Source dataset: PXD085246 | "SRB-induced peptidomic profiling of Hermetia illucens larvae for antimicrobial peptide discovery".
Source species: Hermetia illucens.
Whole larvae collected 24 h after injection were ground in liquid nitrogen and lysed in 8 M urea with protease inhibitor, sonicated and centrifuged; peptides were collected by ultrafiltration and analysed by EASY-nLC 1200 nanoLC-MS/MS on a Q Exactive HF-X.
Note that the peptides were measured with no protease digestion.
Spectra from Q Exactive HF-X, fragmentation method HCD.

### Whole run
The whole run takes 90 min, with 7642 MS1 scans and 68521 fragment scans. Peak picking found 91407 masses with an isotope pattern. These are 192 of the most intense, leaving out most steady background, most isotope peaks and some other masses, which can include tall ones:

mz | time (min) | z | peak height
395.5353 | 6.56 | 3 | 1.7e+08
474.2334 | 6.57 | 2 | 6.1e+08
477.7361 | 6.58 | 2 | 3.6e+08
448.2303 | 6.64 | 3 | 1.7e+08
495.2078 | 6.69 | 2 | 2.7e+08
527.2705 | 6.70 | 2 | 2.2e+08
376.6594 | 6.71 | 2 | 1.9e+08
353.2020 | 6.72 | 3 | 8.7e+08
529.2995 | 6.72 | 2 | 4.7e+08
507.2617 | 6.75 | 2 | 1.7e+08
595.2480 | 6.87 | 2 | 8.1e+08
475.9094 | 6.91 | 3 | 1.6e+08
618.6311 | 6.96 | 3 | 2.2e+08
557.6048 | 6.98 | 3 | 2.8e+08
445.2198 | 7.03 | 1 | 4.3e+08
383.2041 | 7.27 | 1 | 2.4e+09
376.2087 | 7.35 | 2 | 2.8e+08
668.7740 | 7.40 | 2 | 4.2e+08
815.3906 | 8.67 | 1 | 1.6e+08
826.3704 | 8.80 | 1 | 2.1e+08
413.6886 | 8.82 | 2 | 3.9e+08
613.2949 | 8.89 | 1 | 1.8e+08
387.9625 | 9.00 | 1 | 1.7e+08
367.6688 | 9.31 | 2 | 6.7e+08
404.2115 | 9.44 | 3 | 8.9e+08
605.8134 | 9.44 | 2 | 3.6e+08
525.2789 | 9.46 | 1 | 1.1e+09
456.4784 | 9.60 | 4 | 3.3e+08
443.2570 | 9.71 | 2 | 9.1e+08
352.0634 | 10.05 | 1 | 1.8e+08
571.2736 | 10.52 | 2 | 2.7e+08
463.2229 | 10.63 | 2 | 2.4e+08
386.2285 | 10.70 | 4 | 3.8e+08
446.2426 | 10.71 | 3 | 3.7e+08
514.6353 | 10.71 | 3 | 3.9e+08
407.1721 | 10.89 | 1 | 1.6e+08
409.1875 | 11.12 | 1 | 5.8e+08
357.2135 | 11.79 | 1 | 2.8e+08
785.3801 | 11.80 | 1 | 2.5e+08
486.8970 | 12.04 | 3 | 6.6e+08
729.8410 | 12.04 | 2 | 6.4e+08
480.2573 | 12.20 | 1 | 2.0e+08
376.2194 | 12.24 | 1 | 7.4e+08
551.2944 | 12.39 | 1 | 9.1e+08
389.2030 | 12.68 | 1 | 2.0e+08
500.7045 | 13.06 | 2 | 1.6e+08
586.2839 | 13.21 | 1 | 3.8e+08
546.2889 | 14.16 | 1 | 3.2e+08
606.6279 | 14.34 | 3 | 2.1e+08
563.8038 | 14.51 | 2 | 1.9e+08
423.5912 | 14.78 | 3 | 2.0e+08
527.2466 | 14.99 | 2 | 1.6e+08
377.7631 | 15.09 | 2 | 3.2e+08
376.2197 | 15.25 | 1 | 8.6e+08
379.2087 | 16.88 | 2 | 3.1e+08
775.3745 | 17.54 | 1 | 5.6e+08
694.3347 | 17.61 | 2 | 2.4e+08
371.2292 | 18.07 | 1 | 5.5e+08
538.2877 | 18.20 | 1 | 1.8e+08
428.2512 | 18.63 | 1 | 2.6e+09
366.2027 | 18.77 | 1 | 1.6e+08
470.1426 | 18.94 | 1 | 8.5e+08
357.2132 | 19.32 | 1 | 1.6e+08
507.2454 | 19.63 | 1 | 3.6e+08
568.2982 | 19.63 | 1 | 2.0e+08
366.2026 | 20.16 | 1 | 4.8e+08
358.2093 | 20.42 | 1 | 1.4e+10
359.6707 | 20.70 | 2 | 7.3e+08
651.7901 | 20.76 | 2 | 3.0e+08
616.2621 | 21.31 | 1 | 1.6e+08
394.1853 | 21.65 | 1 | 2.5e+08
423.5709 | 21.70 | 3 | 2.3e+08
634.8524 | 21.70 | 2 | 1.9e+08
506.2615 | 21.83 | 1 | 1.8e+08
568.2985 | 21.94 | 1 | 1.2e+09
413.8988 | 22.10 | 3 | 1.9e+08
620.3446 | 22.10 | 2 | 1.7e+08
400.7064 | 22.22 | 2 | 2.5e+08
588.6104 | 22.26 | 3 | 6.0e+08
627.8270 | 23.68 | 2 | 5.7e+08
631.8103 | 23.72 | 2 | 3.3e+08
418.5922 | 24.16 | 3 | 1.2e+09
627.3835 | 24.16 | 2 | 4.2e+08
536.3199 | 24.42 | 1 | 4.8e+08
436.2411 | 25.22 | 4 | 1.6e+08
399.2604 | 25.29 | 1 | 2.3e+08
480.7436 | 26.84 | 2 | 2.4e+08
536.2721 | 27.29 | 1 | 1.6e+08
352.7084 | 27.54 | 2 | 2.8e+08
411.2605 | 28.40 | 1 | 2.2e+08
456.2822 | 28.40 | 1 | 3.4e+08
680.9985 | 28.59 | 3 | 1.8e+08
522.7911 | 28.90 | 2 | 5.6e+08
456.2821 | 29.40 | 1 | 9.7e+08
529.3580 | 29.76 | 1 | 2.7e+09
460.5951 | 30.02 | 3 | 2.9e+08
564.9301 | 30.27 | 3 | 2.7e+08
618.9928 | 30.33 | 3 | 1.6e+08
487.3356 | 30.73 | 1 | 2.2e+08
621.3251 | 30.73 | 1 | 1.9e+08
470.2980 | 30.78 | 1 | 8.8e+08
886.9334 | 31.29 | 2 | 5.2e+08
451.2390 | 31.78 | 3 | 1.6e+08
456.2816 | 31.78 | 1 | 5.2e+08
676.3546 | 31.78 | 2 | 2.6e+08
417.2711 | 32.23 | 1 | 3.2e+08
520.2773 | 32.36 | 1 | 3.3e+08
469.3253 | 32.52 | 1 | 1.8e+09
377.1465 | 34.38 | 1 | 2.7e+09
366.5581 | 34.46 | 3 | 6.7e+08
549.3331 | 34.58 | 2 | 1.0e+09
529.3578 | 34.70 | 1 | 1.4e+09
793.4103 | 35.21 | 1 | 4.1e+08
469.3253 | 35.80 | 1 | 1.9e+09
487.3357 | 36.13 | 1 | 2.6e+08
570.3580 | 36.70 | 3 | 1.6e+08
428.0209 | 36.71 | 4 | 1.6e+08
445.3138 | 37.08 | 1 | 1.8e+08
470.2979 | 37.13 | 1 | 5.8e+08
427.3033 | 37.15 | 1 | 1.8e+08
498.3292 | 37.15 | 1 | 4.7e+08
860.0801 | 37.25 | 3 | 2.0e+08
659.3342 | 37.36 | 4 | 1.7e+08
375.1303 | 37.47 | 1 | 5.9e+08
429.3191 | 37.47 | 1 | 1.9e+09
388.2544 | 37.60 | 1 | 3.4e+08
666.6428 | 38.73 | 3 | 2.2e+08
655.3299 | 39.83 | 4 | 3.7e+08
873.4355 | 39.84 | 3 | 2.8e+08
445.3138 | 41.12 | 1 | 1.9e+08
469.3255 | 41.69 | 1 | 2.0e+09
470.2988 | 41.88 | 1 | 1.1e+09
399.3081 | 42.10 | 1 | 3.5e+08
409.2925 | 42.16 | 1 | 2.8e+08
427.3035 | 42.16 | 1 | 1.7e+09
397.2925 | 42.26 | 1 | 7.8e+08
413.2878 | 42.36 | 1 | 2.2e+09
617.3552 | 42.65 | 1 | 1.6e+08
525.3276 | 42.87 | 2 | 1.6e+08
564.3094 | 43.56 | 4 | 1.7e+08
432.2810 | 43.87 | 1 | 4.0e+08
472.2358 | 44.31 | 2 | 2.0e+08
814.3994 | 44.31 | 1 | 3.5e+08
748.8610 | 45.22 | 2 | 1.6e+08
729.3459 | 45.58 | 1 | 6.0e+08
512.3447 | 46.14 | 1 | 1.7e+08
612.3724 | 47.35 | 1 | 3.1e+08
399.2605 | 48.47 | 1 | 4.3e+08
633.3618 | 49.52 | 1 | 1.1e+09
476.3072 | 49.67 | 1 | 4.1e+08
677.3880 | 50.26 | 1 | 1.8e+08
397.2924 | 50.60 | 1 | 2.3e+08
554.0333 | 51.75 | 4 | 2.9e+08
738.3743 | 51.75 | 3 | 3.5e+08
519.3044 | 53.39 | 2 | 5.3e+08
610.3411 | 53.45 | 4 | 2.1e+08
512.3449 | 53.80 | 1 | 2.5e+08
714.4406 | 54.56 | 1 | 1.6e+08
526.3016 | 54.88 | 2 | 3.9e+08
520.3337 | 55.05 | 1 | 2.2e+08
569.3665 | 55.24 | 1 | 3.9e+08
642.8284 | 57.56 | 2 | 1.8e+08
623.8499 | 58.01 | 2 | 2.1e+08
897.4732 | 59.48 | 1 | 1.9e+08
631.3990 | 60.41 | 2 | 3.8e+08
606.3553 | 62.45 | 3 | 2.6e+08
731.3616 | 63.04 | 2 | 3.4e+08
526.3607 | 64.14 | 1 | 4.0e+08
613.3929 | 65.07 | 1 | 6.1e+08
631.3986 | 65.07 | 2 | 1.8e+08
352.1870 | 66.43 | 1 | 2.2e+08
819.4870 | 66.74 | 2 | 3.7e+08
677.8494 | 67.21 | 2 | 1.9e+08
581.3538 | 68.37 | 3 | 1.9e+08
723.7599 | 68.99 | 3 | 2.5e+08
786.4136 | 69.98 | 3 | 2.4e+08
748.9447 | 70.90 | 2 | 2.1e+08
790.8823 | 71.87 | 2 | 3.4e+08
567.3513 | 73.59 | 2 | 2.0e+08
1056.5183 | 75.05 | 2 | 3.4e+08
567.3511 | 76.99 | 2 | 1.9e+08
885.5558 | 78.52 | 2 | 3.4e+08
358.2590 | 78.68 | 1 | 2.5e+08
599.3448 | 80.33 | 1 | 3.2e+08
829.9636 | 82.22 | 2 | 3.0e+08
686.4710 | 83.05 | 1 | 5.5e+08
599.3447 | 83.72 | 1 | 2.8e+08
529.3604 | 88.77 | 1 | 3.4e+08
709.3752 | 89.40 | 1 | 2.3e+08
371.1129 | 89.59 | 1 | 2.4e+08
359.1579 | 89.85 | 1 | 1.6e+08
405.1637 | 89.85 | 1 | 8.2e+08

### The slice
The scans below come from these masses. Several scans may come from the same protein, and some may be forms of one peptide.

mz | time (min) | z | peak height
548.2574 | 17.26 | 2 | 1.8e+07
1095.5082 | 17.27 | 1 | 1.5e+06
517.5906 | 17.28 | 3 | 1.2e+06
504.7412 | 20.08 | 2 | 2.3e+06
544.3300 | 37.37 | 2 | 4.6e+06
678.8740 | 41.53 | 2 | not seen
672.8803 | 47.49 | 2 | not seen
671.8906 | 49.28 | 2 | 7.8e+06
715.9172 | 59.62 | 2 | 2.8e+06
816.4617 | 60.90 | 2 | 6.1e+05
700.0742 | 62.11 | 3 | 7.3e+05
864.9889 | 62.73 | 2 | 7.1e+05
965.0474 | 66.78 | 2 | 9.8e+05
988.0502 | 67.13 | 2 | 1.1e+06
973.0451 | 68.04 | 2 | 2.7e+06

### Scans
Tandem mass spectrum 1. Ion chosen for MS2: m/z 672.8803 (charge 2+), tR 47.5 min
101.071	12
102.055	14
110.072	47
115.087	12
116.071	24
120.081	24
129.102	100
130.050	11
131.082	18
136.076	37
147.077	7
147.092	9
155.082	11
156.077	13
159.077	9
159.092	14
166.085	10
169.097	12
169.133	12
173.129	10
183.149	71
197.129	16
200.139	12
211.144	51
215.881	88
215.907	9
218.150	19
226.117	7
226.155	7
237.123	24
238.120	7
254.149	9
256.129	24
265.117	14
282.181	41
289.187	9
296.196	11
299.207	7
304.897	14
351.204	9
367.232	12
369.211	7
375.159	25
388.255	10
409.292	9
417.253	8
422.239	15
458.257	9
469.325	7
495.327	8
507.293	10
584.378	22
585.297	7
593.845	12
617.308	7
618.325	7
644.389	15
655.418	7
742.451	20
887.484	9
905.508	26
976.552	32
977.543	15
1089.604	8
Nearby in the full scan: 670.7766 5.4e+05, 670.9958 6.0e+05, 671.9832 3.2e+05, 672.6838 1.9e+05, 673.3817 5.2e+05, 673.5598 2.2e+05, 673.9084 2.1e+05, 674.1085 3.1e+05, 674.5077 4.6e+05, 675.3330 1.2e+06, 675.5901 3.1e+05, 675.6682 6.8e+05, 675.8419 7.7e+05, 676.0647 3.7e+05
Fragment assignments: 218.150 -> y2 +KA | 289.187 -> y3 +A | 388.255 -> y4 +V | 584.378 -> y6 +PV | 655.418 -> y7 +A | 742.451 -> y8 +S | 905.508 -> y9 +Y | 976.552 -> y10 +A | 593.845 -> y12(2+) +PL | 159.077 -> b2 +SA | 256.129 -> b3 +P | 369.211 -> b4 +L | 200.139 -> y2-H2O | 238.120 -> b3-H2O | 351.204 -> b4-H2O | 422.239 -> b5-H2O | 585.297 -> b6-H2O | 131.082 -> a2 | 282.181 -> APL internal | 296.196 -> PVV internal | 299.207 -> VAK internal | 367.232 -> APVV internal | 495.327 -> PVVAK internal | 136.076 -> imm(Y)
ID: SAPLAYSAPVVAKA - 0.99
Protein: Cuticle protein (HERILL_LOCUS7065, A0A7R8YT47)

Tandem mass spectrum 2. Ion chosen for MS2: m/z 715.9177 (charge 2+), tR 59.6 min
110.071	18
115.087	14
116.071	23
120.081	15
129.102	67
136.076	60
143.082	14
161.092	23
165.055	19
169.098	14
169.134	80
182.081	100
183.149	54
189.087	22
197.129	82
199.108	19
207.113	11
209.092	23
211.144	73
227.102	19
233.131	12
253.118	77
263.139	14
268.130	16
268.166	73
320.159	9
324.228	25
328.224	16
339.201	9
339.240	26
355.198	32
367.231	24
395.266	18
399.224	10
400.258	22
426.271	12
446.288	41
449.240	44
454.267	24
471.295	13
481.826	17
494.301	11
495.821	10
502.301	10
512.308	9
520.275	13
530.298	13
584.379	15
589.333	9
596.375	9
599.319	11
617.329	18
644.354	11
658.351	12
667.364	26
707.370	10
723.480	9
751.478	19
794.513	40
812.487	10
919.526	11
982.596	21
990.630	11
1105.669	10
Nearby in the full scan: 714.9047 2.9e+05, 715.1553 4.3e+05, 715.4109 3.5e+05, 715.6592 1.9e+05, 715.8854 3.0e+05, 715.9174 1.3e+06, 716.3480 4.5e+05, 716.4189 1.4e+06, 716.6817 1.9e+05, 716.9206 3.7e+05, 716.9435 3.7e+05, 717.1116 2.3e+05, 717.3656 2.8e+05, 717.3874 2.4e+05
Fragment assignments: 182.081 -> y1 +Y | 253.118 -> y2 +A | 449.240 -> y4 +PV | 520.275 -> y5 +A | 919.526 -> y9 | 189.087 -> b2 +ST | 399.224 -> b4 +PL | 512.308 -> b5 +L | 812.487 -> b8 +AKT | 982.596 -> b10 +VA | 268.130 -> b3-H2O | 494.301 -> b5-H2O | 161.092 -> a2 | 268.166 -> VAP internal | 324.228 -> PLL internal | 339.201 -> APVA internal | 367.231 -> VAPV internal | 395.266 -> PLLA internal | 400.258 -> AKTV internal | 136.076 -> imm(Y)
ID: STPLLAKTVAPVAY - 0.99
Protein: Cuticle protein (HERILL_LOCUS7065, A0A7R8YT47)

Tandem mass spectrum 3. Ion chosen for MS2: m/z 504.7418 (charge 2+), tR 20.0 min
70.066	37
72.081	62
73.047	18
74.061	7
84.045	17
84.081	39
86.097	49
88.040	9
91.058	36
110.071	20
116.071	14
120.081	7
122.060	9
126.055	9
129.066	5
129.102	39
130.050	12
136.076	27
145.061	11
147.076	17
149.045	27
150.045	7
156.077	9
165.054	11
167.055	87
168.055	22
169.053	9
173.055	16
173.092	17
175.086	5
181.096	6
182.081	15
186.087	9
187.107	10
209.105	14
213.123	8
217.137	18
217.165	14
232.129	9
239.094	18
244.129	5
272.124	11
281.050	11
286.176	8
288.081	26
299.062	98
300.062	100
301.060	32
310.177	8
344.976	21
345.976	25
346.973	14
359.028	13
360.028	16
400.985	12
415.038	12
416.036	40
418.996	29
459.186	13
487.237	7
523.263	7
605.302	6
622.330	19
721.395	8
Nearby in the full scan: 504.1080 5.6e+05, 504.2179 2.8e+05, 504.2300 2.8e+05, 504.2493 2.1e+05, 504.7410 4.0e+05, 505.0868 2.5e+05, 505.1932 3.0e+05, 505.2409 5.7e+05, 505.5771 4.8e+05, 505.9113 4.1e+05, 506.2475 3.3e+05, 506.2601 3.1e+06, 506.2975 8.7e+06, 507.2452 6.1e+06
Fragment assignments: 182.081 -> y1 +Y | 523.263 -> y4 +RGQ | 622.330 -> y5 +V | 721.395 -> y6 +V | 173.055 -> b2 +DG | 288.081 -> b3 +D | 605.302 -> y5-NH3 | 88.040 -> a1 | 145.061 -> a2 | 72.081 -> imm(V) | 84.045 -> imm(Q-NH3) | 136.076 -> imm(Y)
ID: DGDVVRGQY - 0.90
Protein: Cuticle protein (HERILL_LOCUS7065, A0A7R8YT47)

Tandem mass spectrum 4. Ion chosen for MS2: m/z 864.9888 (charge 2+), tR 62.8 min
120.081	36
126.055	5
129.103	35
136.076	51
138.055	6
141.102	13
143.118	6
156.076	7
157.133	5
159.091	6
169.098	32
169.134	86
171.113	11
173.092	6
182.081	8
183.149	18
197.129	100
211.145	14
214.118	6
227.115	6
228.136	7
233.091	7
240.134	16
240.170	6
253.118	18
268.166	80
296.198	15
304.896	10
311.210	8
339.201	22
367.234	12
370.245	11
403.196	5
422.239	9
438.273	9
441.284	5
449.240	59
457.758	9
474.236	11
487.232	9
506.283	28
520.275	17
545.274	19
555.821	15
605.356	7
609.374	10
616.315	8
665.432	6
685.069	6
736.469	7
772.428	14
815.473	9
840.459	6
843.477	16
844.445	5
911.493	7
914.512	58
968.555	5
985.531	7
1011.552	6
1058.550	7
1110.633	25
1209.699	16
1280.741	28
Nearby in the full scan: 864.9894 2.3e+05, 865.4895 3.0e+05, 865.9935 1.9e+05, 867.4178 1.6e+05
Fragment assignments: 182.081 -> y1 +Y | 253.118 -> y2 +A | 449.240 -> y4 +PV | 520.275 -> y5 +A | 169.098 -> b2 +PA | 240.134 -> b3 +A | 403.196 -> b4 +Y | 474.236 -> b5 +A | 545.274 -> b6 +A | 840.459 -> b9 +PVV | 911.493 -> b10 +A | 1110.633 -> b12 +KA | 555.821 -> b12(2+) | 1209.699 -> b13 +V | 605.356 -> b13(2+) | 1280.741 -> b14 +A | 772.428 -> y16-NH3(2+) | 141.102 -> a2 | 268.166 -> APV internal | 296.198 -> PVV internal | 339.201 -> AAPV internal | 367.234 -> APVV internal | 370.245 -> VAKA internal | 136.076 -> imm(Y)
ID: PAAYAAPVVAKAVAPVAY - 0.99
Protein: Cuticle protein (HERILL_LOCUS7065, A0A7R8YT47)

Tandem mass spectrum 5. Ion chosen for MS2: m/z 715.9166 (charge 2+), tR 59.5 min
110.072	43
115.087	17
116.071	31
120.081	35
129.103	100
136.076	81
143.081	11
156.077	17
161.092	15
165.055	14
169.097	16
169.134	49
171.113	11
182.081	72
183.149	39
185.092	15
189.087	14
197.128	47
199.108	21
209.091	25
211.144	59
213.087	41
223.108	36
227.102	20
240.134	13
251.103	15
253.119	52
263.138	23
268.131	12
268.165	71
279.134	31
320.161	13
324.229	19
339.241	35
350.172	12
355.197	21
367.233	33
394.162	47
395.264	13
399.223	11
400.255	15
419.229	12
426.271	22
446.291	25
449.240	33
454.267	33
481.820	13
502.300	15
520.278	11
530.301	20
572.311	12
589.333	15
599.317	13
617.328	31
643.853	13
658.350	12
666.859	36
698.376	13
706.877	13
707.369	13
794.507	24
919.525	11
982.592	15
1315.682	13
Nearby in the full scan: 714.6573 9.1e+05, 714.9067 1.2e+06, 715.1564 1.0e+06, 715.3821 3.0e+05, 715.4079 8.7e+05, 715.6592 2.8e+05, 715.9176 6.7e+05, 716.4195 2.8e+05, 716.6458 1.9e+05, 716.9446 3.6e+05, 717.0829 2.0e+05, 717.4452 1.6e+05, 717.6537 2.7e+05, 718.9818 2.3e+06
The same precursor as scan 2 and at about the same time. Shared peaks include that scan's b2, b4, b10, y1, y2, y4, y5 and y9.
Fragment assignments: 182.081 -> y1 +Y | 253.119 -> y2 +A | 449.240 -> y4 +PV | 520.278 -> y5 +A | 919.525 -> y9 | 189.087 -> b2 +ST | 399.223 -> b4 +PL | 982.592 -> b10 | 268.131 -> b3-H2O | 161.092 -> a2 | 136.076 -> imm(Y)
ID: STPLLAKTVAPVAY - 0.99
Protein: Cuticle protein (HERILL_LOCUS7065, A0A7R8YT47)

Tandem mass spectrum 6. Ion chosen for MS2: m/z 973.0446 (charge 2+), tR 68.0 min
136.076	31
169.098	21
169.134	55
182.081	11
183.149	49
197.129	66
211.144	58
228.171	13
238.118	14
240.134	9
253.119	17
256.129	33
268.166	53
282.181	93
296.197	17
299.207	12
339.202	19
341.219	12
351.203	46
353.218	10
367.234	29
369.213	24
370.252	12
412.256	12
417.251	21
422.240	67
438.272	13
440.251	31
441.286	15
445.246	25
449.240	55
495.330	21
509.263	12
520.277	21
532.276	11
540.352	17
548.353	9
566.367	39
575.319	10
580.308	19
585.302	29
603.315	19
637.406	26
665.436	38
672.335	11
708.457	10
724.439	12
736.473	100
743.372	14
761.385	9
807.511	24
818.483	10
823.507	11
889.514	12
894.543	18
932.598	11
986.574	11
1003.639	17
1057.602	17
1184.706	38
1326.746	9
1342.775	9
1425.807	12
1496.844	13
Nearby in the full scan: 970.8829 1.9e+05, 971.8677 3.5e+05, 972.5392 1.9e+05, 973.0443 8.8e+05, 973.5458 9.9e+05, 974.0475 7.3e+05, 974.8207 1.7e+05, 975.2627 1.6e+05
Compared with scan 1, the neutral mass is about 600.33 Da heavier. The peaks in common include scan 1's b3 and b4. Shifted by that mass: that scan's y2 to 818.483 (y8 here), y3 to 889.514 (y9 here), y6 to 1184.706 (y12 here), y8 to 1342.775 (y14 here).
Fragment assignments: 182.081 -> y1 +Y | 253.119 -> y2 +A | 449.240 -> y4 +PV | 520.277 -> y5 +A | 818.483 -> y8 +KAV | 889.514 -> y9 +A | 1184.706 -> y12 +PVV | 1342.775 -> y14 +SA | 256.129 -> b3 +SAP | 369.213 -> b4 +L | 440.251 -> b5 +A | 603.315 -> b6 +Y | 761.385 -> b8 +SA | 1326.746 -> b14 | 1425.807 -> b15 +V | 1496.844 -> b16 +A | 238.118 -> b3-H2O | 351.203 -> b4-H2O | 422.240 -> b5-H2O | 585.302 -> b6-H2O | 672.335 -> b7-H2O | 743.372 -> b8-H2O | 341.219 -> a4 | 412.256 -> a5 | 575.319 -> a6 | 268.166 -> APV internal | 282.181 -> APL internal | 296.197 -> PVV internal | 299.207 -> VAK internal | 339.202 -> AVAP internal | 353.218 -> APLA internal | 367.234 -> APVV internal | 445.246 -> PLAY internal | 495.330 -> PVVAK internal | 532.276 -> PLAYS internal | 566.367 -> PVVAKA internal | 136.076 -> imm(Y)
ID: SAPLAYSAPVVAKAVAPVAY - 0.99
Protein: Cuticle protein (HERILL_LOCUS7065, A0A7R8YT47)

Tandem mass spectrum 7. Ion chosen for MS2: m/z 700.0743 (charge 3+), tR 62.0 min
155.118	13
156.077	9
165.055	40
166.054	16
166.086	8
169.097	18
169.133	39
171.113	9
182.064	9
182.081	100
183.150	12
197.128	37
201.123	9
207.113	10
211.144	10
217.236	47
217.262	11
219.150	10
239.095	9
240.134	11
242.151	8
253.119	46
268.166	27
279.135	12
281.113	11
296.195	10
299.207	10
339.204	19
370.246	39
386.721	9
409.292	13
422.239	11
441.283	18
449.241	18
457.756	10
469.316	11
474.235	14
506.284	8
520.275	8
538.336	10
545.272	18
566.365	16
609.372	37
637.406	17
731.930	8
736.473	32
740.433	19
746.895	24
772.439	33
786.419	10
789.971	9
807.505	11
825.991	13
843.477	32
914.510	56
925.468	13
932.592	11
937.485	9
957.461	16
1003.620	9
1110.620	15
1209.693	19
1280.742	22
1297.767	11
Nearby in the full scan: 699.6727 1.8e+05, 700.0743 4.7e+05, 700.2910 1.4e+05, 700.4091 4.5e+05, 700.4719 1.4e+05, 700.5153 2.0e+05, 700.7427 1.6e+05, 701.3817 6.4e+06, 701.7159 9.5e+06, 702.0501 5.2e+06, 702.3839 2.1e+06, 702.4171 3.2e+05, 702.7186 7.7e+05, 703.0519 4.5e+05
Relative to scan 4, this peptide measures about 369.24 Da heavier. The peaks in common include scan 4's y1, y2, y4 and y5. Moved by the same mass: that scan's b2 to 538.336 (b6 here), b3 to 609.372 (b7 here), b4 to 772.439 (b8 here), b5 to 843.477 (b9 here), b6 to 914.510 (b10 here).
Fragment assignments: 182.081 -> y1 +Y | 253.119 -> y2 +A | 449.241 -> y4 +PV | 520.275 -> y5 +A | 299.207 -> b3 +KAV | 370.246 -> b4 +A | 538.336 -> b6 +PA | 609.372 -> b7 +A | 772.439 -> b8 +Y | 386.721 -> b8(2+) | 843.477 -> b9 +A | 422.239 -> b9(2+) | 914.510 -> b10 +A | 457.756 -> b10(2+) | 506.284 -> b11(2+) +P | 1110.620 -> b12 +V | 1209.693 -> b13 +V | 1280.742 -> b14 +A | 740.433 -> b16(2+) +KA | 789.971 -> b17(2+) +V | 731.930 -> b16-NH3(2+) | 169.097 -> AP internal | 169.133 -> PV-CO internal | 171.113 -> AV internal | 197.128 -> PV internal | 240.134 -> APA internal | 242.151 -> AVA internal | 268.166 -> VAP internal | 296.195 -> PVV internal | 339.204 -> AVAP internal | 474.235 -> PAAYA internal | 545.272 -> PAAYAA internal | 566.365 -> PVVAKA internal
ID: KAVAPAAYAAPVVAKAVAPVAY - 0.99
Protein: Cuticle protein (HERILL_LOCUS7065, A0A7R8YT47)

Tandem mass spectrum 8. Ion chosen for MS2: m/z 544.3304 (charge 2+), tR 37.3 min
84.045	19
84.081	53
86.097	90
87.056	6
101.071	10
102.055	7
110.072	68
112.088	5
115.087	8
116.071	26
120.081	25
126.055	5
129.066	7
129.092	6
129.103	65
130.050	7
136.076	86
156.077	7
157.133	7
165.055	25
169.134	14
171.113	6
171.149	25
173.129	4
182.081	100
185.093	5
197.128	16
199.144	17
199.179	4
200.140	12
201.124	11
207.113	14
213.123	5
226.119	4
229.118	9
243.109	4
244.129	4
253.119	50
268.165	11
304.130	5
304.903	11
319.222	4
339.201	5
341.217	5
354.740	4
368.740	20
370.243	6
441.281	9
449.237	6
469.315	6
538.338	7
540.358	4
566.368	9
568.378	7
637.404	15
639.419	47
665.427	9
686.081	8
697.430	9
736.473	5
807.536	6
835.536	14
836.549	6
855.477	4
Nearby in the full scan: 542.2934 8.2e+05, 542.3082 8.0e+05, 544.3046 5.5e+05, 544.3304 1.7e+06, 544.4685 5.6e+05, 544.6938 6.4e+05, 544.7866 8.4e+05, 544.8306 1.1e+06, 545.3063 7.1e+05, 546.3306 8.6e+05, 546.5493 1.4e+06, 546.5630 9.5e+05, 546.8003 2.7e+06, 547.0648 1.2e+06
Compared with scan 4, this peptide measures about 641.32 Da lighter. Shared peaks include that scan's y1, y2 and y4. Moved by the same mass: that scan's b9 to 199.144 (b2 here), b12 to 469.315 (b5 here), b13 to 568.378 (b6 here), b14 to 639.419 (b7 here).
Fragment assignments: 182.081 -> y1 +Y | 253.119 -> y2 +A | 449.237 -> y4 +PV | 199.144 -> b2 +VV | 469.315 -> b5 +AKA | 568.378 -> b6 +V | 639.419 -> b7 +A | 736.473 -> b8 +P | 368.740 -> b8(2+) | 835.536 -> b9 +V | 171.149 -> a2 | 268.165 -> VAP internal | 339.201 -> AVAP internal | 370.243 -> VAKA internal | 84.081 -> imm(K-NH3) | 136.076 -> imm(Y)
ID: VVAKAVAPVAY - 0.98
Protein: Cuticle protein (HERILL_LOCUS7065, A0A7R8YT47)

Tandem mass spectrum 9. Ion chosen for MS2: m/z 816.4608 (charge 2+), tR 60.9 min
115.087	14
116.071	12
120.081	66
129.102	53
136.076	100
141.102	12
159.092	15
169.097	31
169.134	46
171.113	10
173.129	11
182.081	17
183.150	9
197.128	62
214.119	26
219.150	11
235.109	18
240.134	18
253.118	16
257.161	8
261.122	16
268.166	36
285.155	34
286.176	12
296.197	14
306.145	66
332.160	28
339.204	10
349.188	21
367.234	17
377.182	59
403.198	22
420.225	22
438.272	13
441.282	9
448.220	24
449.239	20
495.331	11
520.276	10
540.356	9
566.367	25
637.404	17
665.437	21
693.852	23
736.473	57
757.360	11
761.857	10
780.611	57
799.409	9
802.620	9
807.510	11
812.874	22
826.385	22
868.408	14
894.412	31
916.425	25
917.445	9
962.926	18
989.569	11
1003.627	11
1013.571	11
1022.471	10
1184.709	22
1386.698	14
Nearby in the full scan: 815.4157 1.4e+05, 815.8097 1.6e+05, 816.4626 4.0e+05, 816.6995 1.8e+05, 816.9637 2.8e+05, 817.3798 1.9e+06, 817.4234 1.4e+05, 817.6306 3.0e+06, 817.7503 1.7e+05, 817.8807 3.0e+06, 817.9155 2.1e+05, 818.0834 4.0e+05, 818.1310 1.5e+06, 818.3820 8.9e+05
Against scan 4, this peptide measures about 97.06 Da lighter. The peaks in common include scan 4's y1, y2, y4 and y5. Shifted by that mass: that scan's b4 to 306.145 (b3 here), b5 to 377.182 (b4 here), b6 to 448.220 (b5 here), b12 to 1013.571 (b11 here).
Fragment assignments: 182.081 -> y1 +Y | 253.118 -> y2 +A | 449.239 -> y4 +PV | 520.276 -> y5 +A | 1184.709 -> y12 | 306.145 -> b3 +AAY | 377.182 -> b4 +A | 448.220 -> b5 +A | 1013.571 -> b11 | 235.109 -> y2-H2O | 115.087 -> a2 | 349.188 -> a4 | 420.225 -> a5 | 240.134 -> AAP internal | 268.166 -> APV internal | 296.197 -> PVV internal | 339.204 -> AAPV internal | 367.234 -> APVV internal | 403.198 -> YAAP internal | 495.331 -> PVVAK internal | 566.367 -> PVVAKA internal | 136.076 -> imm(Y)
ID: AAYAAPVVAKAVAPVAY - 0.99
Protein: Cuticle protein (HERILL_LOCUS7065, A0A7R8YT47)

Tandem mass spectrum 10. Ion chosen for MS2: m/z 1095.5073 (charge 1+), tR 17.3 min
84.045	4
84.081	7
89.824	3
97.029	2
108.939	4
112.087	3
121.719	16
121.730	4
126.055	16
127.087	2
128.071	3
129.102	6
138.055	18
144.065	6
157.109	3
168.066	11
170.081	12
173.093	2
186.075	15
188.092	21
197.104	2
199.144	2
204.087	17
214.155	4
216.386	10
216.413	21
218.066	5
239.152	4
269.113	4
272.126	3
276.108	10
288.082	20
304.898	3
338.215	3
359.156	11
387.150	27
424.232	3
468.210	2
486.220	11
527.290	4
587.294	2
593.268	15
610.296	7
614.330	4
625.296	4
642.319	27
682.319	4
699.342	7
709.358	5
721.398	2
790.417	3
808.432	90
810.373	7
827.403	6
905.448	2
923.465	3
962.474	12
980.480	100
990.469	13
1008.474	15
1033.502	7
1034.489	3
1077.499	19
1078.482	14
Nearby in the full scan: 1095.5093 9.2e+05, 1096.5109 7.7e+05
Compared with scan 3, this peptide measures about 87.03 Da heavier. Recurring here: that scan's b3. Shifted by that mass: that scan's y1 to 269.113 (y2 here), y4 to 610.296 (y5 here), y5 to 709.358 (y6 here), y6 to 808.432 (y7 here).
Fragment assignments: 269.113 -> y2 +YS | 610.296 -> y5 +RGQ | 709.358 -> y6 +V | 808.432 -> y7 +V | 923.465 -> y8 +D | 980.480 -> y9 +G | 288.082 -> b3 +DGD | 387.150 -> b4 +V | 486.220 -> b5 +V | 642.319 -> b6 +R | 699.342 -> b7 +G | 827.403 -> b8 +Q | 990.469 -> b9 +Y | 593.268 -> y5-NH3 | 790.417 -> y7-H2O | 905.448 -> y8-H2O | 962.474 -> y9-H2O | 468.210 -> b5-H2O | 625.296 -> b6-NH3 | 682.319 -> b7-NH3 | 810.373 -> b8-NH3 | 359.156 -> a4 | 614.330 -> a6 | 1077.499 -> parent-H2O | 1078.482 -> parent-NH3 | 199.144 -> VV internal | 272.126 -> GDV internal | 84.045 -> imm(Q-NH3) | 112.087 -> imm(R-NH3)
ID: DGDVVRGQYS - 0.99
Protein: Cuticle protein (HERILL_LOCUS7065, A0A7R8YT47)

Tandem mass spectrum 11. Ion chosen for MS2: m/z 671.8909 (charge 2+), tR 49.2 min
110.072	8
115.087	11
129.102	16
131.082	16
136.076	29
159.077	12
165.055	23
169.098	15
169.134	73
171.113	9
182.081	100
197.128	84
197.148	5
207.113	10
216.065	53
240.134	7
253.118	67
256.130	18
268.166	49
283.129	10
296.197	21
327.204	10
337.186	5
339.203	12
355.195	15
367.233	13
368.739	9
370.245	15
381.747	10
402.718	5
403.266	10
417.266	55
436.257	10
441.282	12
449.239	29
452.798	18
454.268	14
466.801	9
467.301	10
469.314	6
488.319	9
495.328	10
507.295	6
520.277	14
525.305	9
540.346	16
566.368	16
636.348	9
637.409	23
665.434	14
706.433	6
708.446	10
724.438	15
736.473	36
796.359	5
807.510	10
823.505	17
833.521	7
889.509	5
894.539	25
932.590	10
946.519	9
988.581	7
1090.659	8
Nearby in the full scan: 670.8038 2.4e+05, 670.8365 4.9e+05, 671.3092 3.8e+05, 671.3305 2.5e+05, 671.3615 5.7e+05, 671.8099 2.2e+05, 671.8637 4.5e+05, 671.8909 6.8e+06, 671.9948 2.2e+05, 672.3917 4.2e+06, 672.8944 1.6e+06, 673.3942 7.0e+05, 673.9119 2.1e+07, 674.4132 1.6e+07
Compared with scan 8, this peptide measures about 255.12 Da heavier. Recurring here: that scan's y1, y2 and y4. Shifted by that mass: scan 8's b2 to 454.268 (b5 here), b5 to 724.438 (b8 here), b6 to 823.505 (b9 here), b7 to 894.539 (b10 here), b9 to 1090.659 (b12 here).
Fragment assignments: 182.081 -> y1 +Y | 253.118 -> y2 +A | 449.239 -> y4 +PV | 520.277 -> y5 +A | 889.509 -> y9 | 988.581 -> y10 +V | 159.077 -> b2 +SA | 256.130 -> b3 +P | 355.195 -> b4 +V | 454.268 -> b5 +V | 525.305 -> b6 +A | 327.204 -> b7(2+) +K | 724.438 -> b8 +A | 823.505 -> b9 +V | 894.539 -> b10 +A | 1090.659 -> b12 +PV | 337.186 -> b4-H2O | 436.257 -> b5-H2O | 507.295 -> b6-H2O | 706.433 -> b8-H2O | 131.082 -> a2 | 268.166 -> APV internal | 296.197 -> PVV internal | 339.203 -> AVAP internal | 367.233 -> APVV internal | 370.245 -> VAKA internal | 495.328 -> PVVAK internal | 566.368 -> PVVAKA internal | 136.076 -> imm(Y)
ID: SAPVVAKAVAPVAY - 0.99
Protein: Cuticle protein (HERILL_LOCUS7065, A0A7R8YT47)

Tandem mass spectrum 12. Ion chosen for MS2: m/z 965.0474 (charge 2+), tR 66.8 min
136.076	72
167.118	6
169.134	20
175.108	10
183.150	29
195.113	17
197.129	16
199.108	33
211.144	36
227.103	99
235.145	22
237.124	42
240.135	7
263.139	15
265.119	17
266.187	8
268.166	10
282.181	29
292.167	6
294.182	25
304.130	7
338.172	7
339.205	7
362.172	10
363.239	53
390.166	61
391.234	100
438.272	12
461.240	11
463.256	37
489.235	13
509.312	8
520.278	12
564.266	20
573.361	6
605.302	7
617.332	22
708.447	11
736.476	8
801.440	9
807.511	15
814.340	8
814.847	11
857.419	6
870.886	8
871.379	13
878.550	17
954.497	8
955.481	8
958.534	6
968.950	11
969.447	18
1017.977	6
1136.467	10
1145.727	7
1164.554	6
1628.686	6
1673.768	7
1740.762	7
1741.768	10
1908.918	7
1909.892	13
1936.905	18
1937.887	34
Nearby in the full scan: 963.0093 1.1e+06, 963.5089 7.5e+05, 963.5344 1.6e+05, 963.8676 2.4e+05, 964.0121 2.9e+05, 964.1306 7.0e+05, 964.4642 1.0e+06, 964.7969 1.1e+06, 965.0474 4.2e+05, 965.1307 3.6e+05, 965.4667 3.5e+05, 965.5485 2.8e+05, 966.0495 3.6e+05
Fragment assignments: 463.256 -> y4 | 954.497 -> y9 | 240.135 -> b3 +AAP | 339.205 -> b4 +V | 438.272 -> b5 +V | 509.312 -> b6 +A | 708.447 -> b8 +KA | 807.511 -> b9 +V | 878.550 -> b10 +A | 1145.727 -> b13 +PVA | 573.361 -> b13(2+) | 136.076 -> imm(Y)
ID: AAPVVAKAVAPVAYSAPLAY - 0.99
Protein: Cuticle protein (HERILL_LOCUS7065, A0A7R8YT47)

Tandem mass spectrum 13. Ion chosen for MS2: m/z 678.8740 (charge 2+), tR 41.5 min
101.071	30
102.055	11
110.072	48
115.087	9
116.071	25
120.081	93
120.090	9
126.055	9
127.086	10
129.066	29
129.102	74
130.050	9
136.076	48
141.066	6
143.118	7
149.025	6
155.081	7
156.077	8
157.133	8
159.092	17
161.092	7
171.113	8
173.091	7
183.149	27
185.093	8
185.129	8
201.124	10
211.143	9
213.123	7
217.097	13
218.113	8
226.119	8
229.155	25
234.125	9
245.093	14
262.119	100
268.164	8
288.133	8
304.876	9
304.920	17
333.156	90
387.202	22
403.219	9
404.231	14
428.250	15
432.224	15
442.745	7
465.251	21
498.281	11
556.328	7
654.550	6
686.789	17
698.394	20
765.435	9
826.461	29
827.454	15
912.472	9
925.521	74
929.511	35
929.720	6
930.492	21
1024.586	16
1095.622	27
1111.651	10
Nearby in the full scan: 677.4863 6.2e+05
Fragment assignments: 161.092 -> y2 +AA | 218.113 -> y3 +G | 428.250 -> y5 +PI | 698.394 -> y7 +RN | 925.521 -> y9 +VQ | 1024.586 -> y10 +V | 1095.622 -> y11 +A | 262.119 -> b2 +FN | 333.156 -> b3 +A | 432.224 -> b4 +V | 465.251 -> b8(2+) | 245.093 -> b2-NH3 | 912.472 -> b8-NH3 | 234.125 -> a2 | 404.231 -> a4 | 129.066 -> GA internal | 143.118 -> AV-CO internal | 171.113 -> AV internal | 183.149 -> PI-CO internal | 211.143 -> PI internal | 268.164 -> PIG internal | 498.281 -> VQRN internal | 101.071 -> imm(Q) | 120.081 -> imm(F)
ID: FNAVVQRNPIGAA - 0.99
Protein: Cuticle protein (HERILL_LOCUS7065, A0A7R8YT47)

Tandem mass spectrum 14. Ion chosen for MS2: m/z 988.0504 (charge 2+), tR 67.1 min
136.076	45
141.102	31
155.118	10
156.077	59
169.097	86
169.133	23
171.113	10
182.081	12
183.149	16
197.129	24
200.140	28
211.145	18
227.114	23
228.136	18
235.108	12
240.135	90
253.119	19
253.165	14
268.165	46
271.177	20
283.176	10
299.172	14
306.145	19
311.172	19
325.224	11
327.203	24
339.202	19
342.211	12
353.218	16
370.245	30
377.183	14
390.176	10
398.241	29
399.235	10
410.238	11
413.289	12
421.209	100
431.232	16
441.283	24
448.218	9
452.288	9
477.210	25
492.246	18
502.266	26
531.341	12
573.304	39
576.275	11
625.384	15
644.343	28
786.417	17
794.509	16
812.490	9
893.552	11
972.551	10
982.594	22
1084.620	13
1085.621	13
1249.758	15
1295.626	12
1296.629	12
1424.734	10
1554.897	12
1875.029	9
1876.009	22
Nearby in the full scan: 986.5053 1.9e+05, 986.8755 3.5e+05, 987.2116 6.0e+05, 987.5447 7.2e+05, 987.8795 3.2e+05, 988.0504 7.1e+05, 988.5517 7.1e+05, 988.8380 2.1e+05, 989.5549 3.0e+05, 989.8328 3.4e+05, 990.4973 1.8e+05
Compared with scan 2, the neutral mass is about 544.27 Da heavier. The peaks in common include that scan's b8, b10, y1 and y2.
Fragment assignments: 182.081 -> y1 +Y | 253.119 -> y2 +A | 421.209 -> y4 +PA | 492.246 -> y5 +A | 812.490 -> b8 | 982.594 -> b10 +VA | 1249.758 -> b13 +PVA | 625.384 -> b13(2+) | 1554.897 -> b16 +YAA | 235.108 -> y2-H2O | 306.145 -> y3-H2O | 893.552 -> b9-H2O | 136.076 -> imm(Y)
ID: STPLLAKTVAPVAYAAPAAY - 0.90
Protein: Cuticle protein (HERILL_LOCUS7065, A0A7R8YT47)

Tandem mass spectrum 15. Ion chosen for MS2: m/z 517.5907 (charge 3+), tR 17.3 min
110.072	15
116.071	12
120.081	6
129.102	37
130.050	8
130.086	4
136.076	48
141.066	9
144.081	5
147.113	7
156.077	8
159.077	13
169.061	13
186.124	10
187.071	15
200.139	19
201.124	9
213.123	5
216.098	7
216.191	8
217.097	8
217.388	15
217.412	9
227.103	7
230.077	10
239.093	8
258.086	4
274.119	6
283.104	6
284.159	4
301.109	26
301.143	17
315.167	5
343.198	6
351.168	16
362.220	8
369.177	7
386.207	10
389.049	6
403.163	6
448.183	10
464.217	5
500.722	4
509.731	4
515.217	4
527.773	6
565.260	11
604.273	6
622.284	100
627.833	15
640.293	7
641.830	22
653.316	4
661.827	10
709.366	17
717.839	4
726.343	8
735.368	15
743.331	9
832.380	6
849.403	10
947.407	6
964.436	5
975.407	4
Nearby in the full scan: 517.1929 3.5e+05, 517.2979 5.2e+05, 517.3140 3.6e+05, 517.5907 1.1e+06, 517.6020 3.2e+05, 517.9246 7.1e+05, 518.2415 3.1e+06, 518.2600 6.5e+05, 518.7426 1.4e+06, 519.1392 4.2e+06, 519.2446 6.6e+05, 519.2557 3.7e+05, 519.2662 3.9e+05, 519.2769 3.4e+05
Fragment assignments: 709.366 -> y6 | 661.827 -> y12(2+) | 726.343 -> y13(2+) +E | 743.331 -> b7 | 641.830 -> b12(2+) | 653.316 -> y12-NH3(2+) | 717.839 -> y13-NH3(2+) | 201.124 -> a2 | 136.076 -> imm(Y)
ID: VEARDGDVVRGQYS - 0.90
Protein: Cuticle protein (HERILL_LOCUS7065, A0A7R8YT47)

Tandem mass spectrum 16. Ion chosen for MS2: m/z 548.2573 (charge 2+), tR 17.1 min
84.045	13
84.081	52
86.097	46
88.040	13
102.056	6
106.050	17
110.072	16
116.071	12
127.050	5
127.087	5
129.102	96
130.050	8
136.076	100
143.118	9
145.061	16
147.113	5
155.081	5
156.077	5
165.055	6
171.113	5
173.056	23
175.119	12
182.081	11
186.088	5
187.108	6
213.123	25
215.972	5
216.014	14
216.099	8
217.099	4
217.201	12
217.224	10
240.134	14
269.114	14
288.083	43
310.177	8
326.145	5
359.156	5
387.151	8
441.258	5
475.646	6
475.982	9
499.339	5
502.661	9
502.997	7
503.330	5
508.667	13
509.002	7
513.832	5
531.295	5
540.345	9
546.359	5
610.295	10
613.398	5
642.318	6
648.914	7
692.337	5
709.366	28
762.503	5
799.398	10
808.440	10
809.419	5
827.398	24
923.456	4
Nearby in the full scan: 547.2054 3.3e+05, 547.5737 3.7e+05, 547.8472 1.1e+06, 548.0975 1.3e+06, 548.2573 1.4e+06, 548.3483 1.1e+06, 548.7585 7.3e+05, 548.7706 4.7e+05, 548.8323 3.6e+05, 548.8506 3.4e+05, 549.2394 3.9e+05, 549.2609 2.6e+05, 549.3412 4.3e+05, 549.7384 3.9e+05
The same neutral mass as scan 10, at another charge and at about the same time. Recurring here: that scan's b4, b6, b8, y2, y5, y6, y7 and y8.
Fragment assignments: 106.050 -> y1 +S | 269.114 -> y2 +Y | 610.295 -> y5 +RGQ | 709.366 -> y6 +V | 808.440 -> y7 +V | 923.456 -> y8 +D | 173.056 -> b2 +DG | 288.083 -> b3 +D | 387.151 -> b4 +V | 642.318 -> b6 +VR | 827.398 -> b8 +GQ | 692.337 -> y6-NH3 | 88.040 -> a1 | 145.061 -> a2 | 359.156 -> a4 | 441.258 -> VRGQ internal | 84.045 -> imm(Q-NH3) | 136.076 -> imm(Y)
ID: DGDVVRGQYS - 0.99
Protein: Cuticle protein (HERILL_LOCUS7065, A0A7R8YT47)

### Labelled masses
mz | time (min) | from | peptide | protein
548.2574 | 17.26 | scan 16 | DGDVVRGQYS | Cuticle protein (A0A7R8YT47)
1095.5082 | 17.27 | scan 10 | DGDVVRGQYS | Cuticle protein (A0A7R8YT47)
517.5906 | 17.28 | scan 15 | VEARDGDVVRGQYS | Cuticle protein (A0A7R8YT47)
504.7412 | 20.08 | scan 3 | DGDVVRGQY | Cuticle protein (A0A7R8YT47)
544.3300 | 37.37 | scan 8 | VVAKAVAPVAY | Cuticle protein (A0A7R8YT47)
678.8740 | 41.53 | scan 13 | FNAVVQRNPIGAA | Cuticle protein (A0A7R8YT47)
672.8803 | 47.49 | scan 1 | SAPLAYSAPVVAKA | Cuticle protein (A0A7R8YT47)
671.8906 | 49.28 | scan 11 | SAPVVAKAVAPVAY | Cuticle protein (A0A7R8YT47)
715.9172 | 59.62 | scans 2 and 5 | STPLLAKTVAPVAY | Cuticle protein (A0A7R8YT47)
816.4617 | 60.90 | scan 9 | AAYAAPVVAKAVAPVAY | Cuticle protein (A0A7R8YT47)
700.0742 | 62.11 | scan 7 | KAVAPAAYAAPVVAKAVAPVAY | Cuticle protein (A0A7R8YT47)
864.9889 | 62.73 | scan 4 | PAAYAAPVVAKAVAPVAY | Cuticle protein (A0A7R8YT47)
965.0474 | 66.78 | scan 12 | AAPVVAKAVAPVAYSAPLAY | Cuticle protein (A0A7R8YT47)
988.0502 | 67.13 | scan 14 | STPLLAKTVAPVAYAAPAAY | Cuticle protein (A0A7R8YT47)
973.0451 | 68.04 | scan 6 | SAPLAYSAPVVAKAVAPVAY | Cuticle protein (A0A7R8YT47)

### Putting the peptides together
- Scans 1, 2, 3, 4, 5, 6, 7, 8, 9, 10, 11, 12, 13, 14, 15 and 16: 14 peptides of Cuticle protein (HERILL_LOCUS7065, A0A7R8YT47). These scans cover residues 91-104, 125-137, 141-182 and 197-216 of its 259 residues.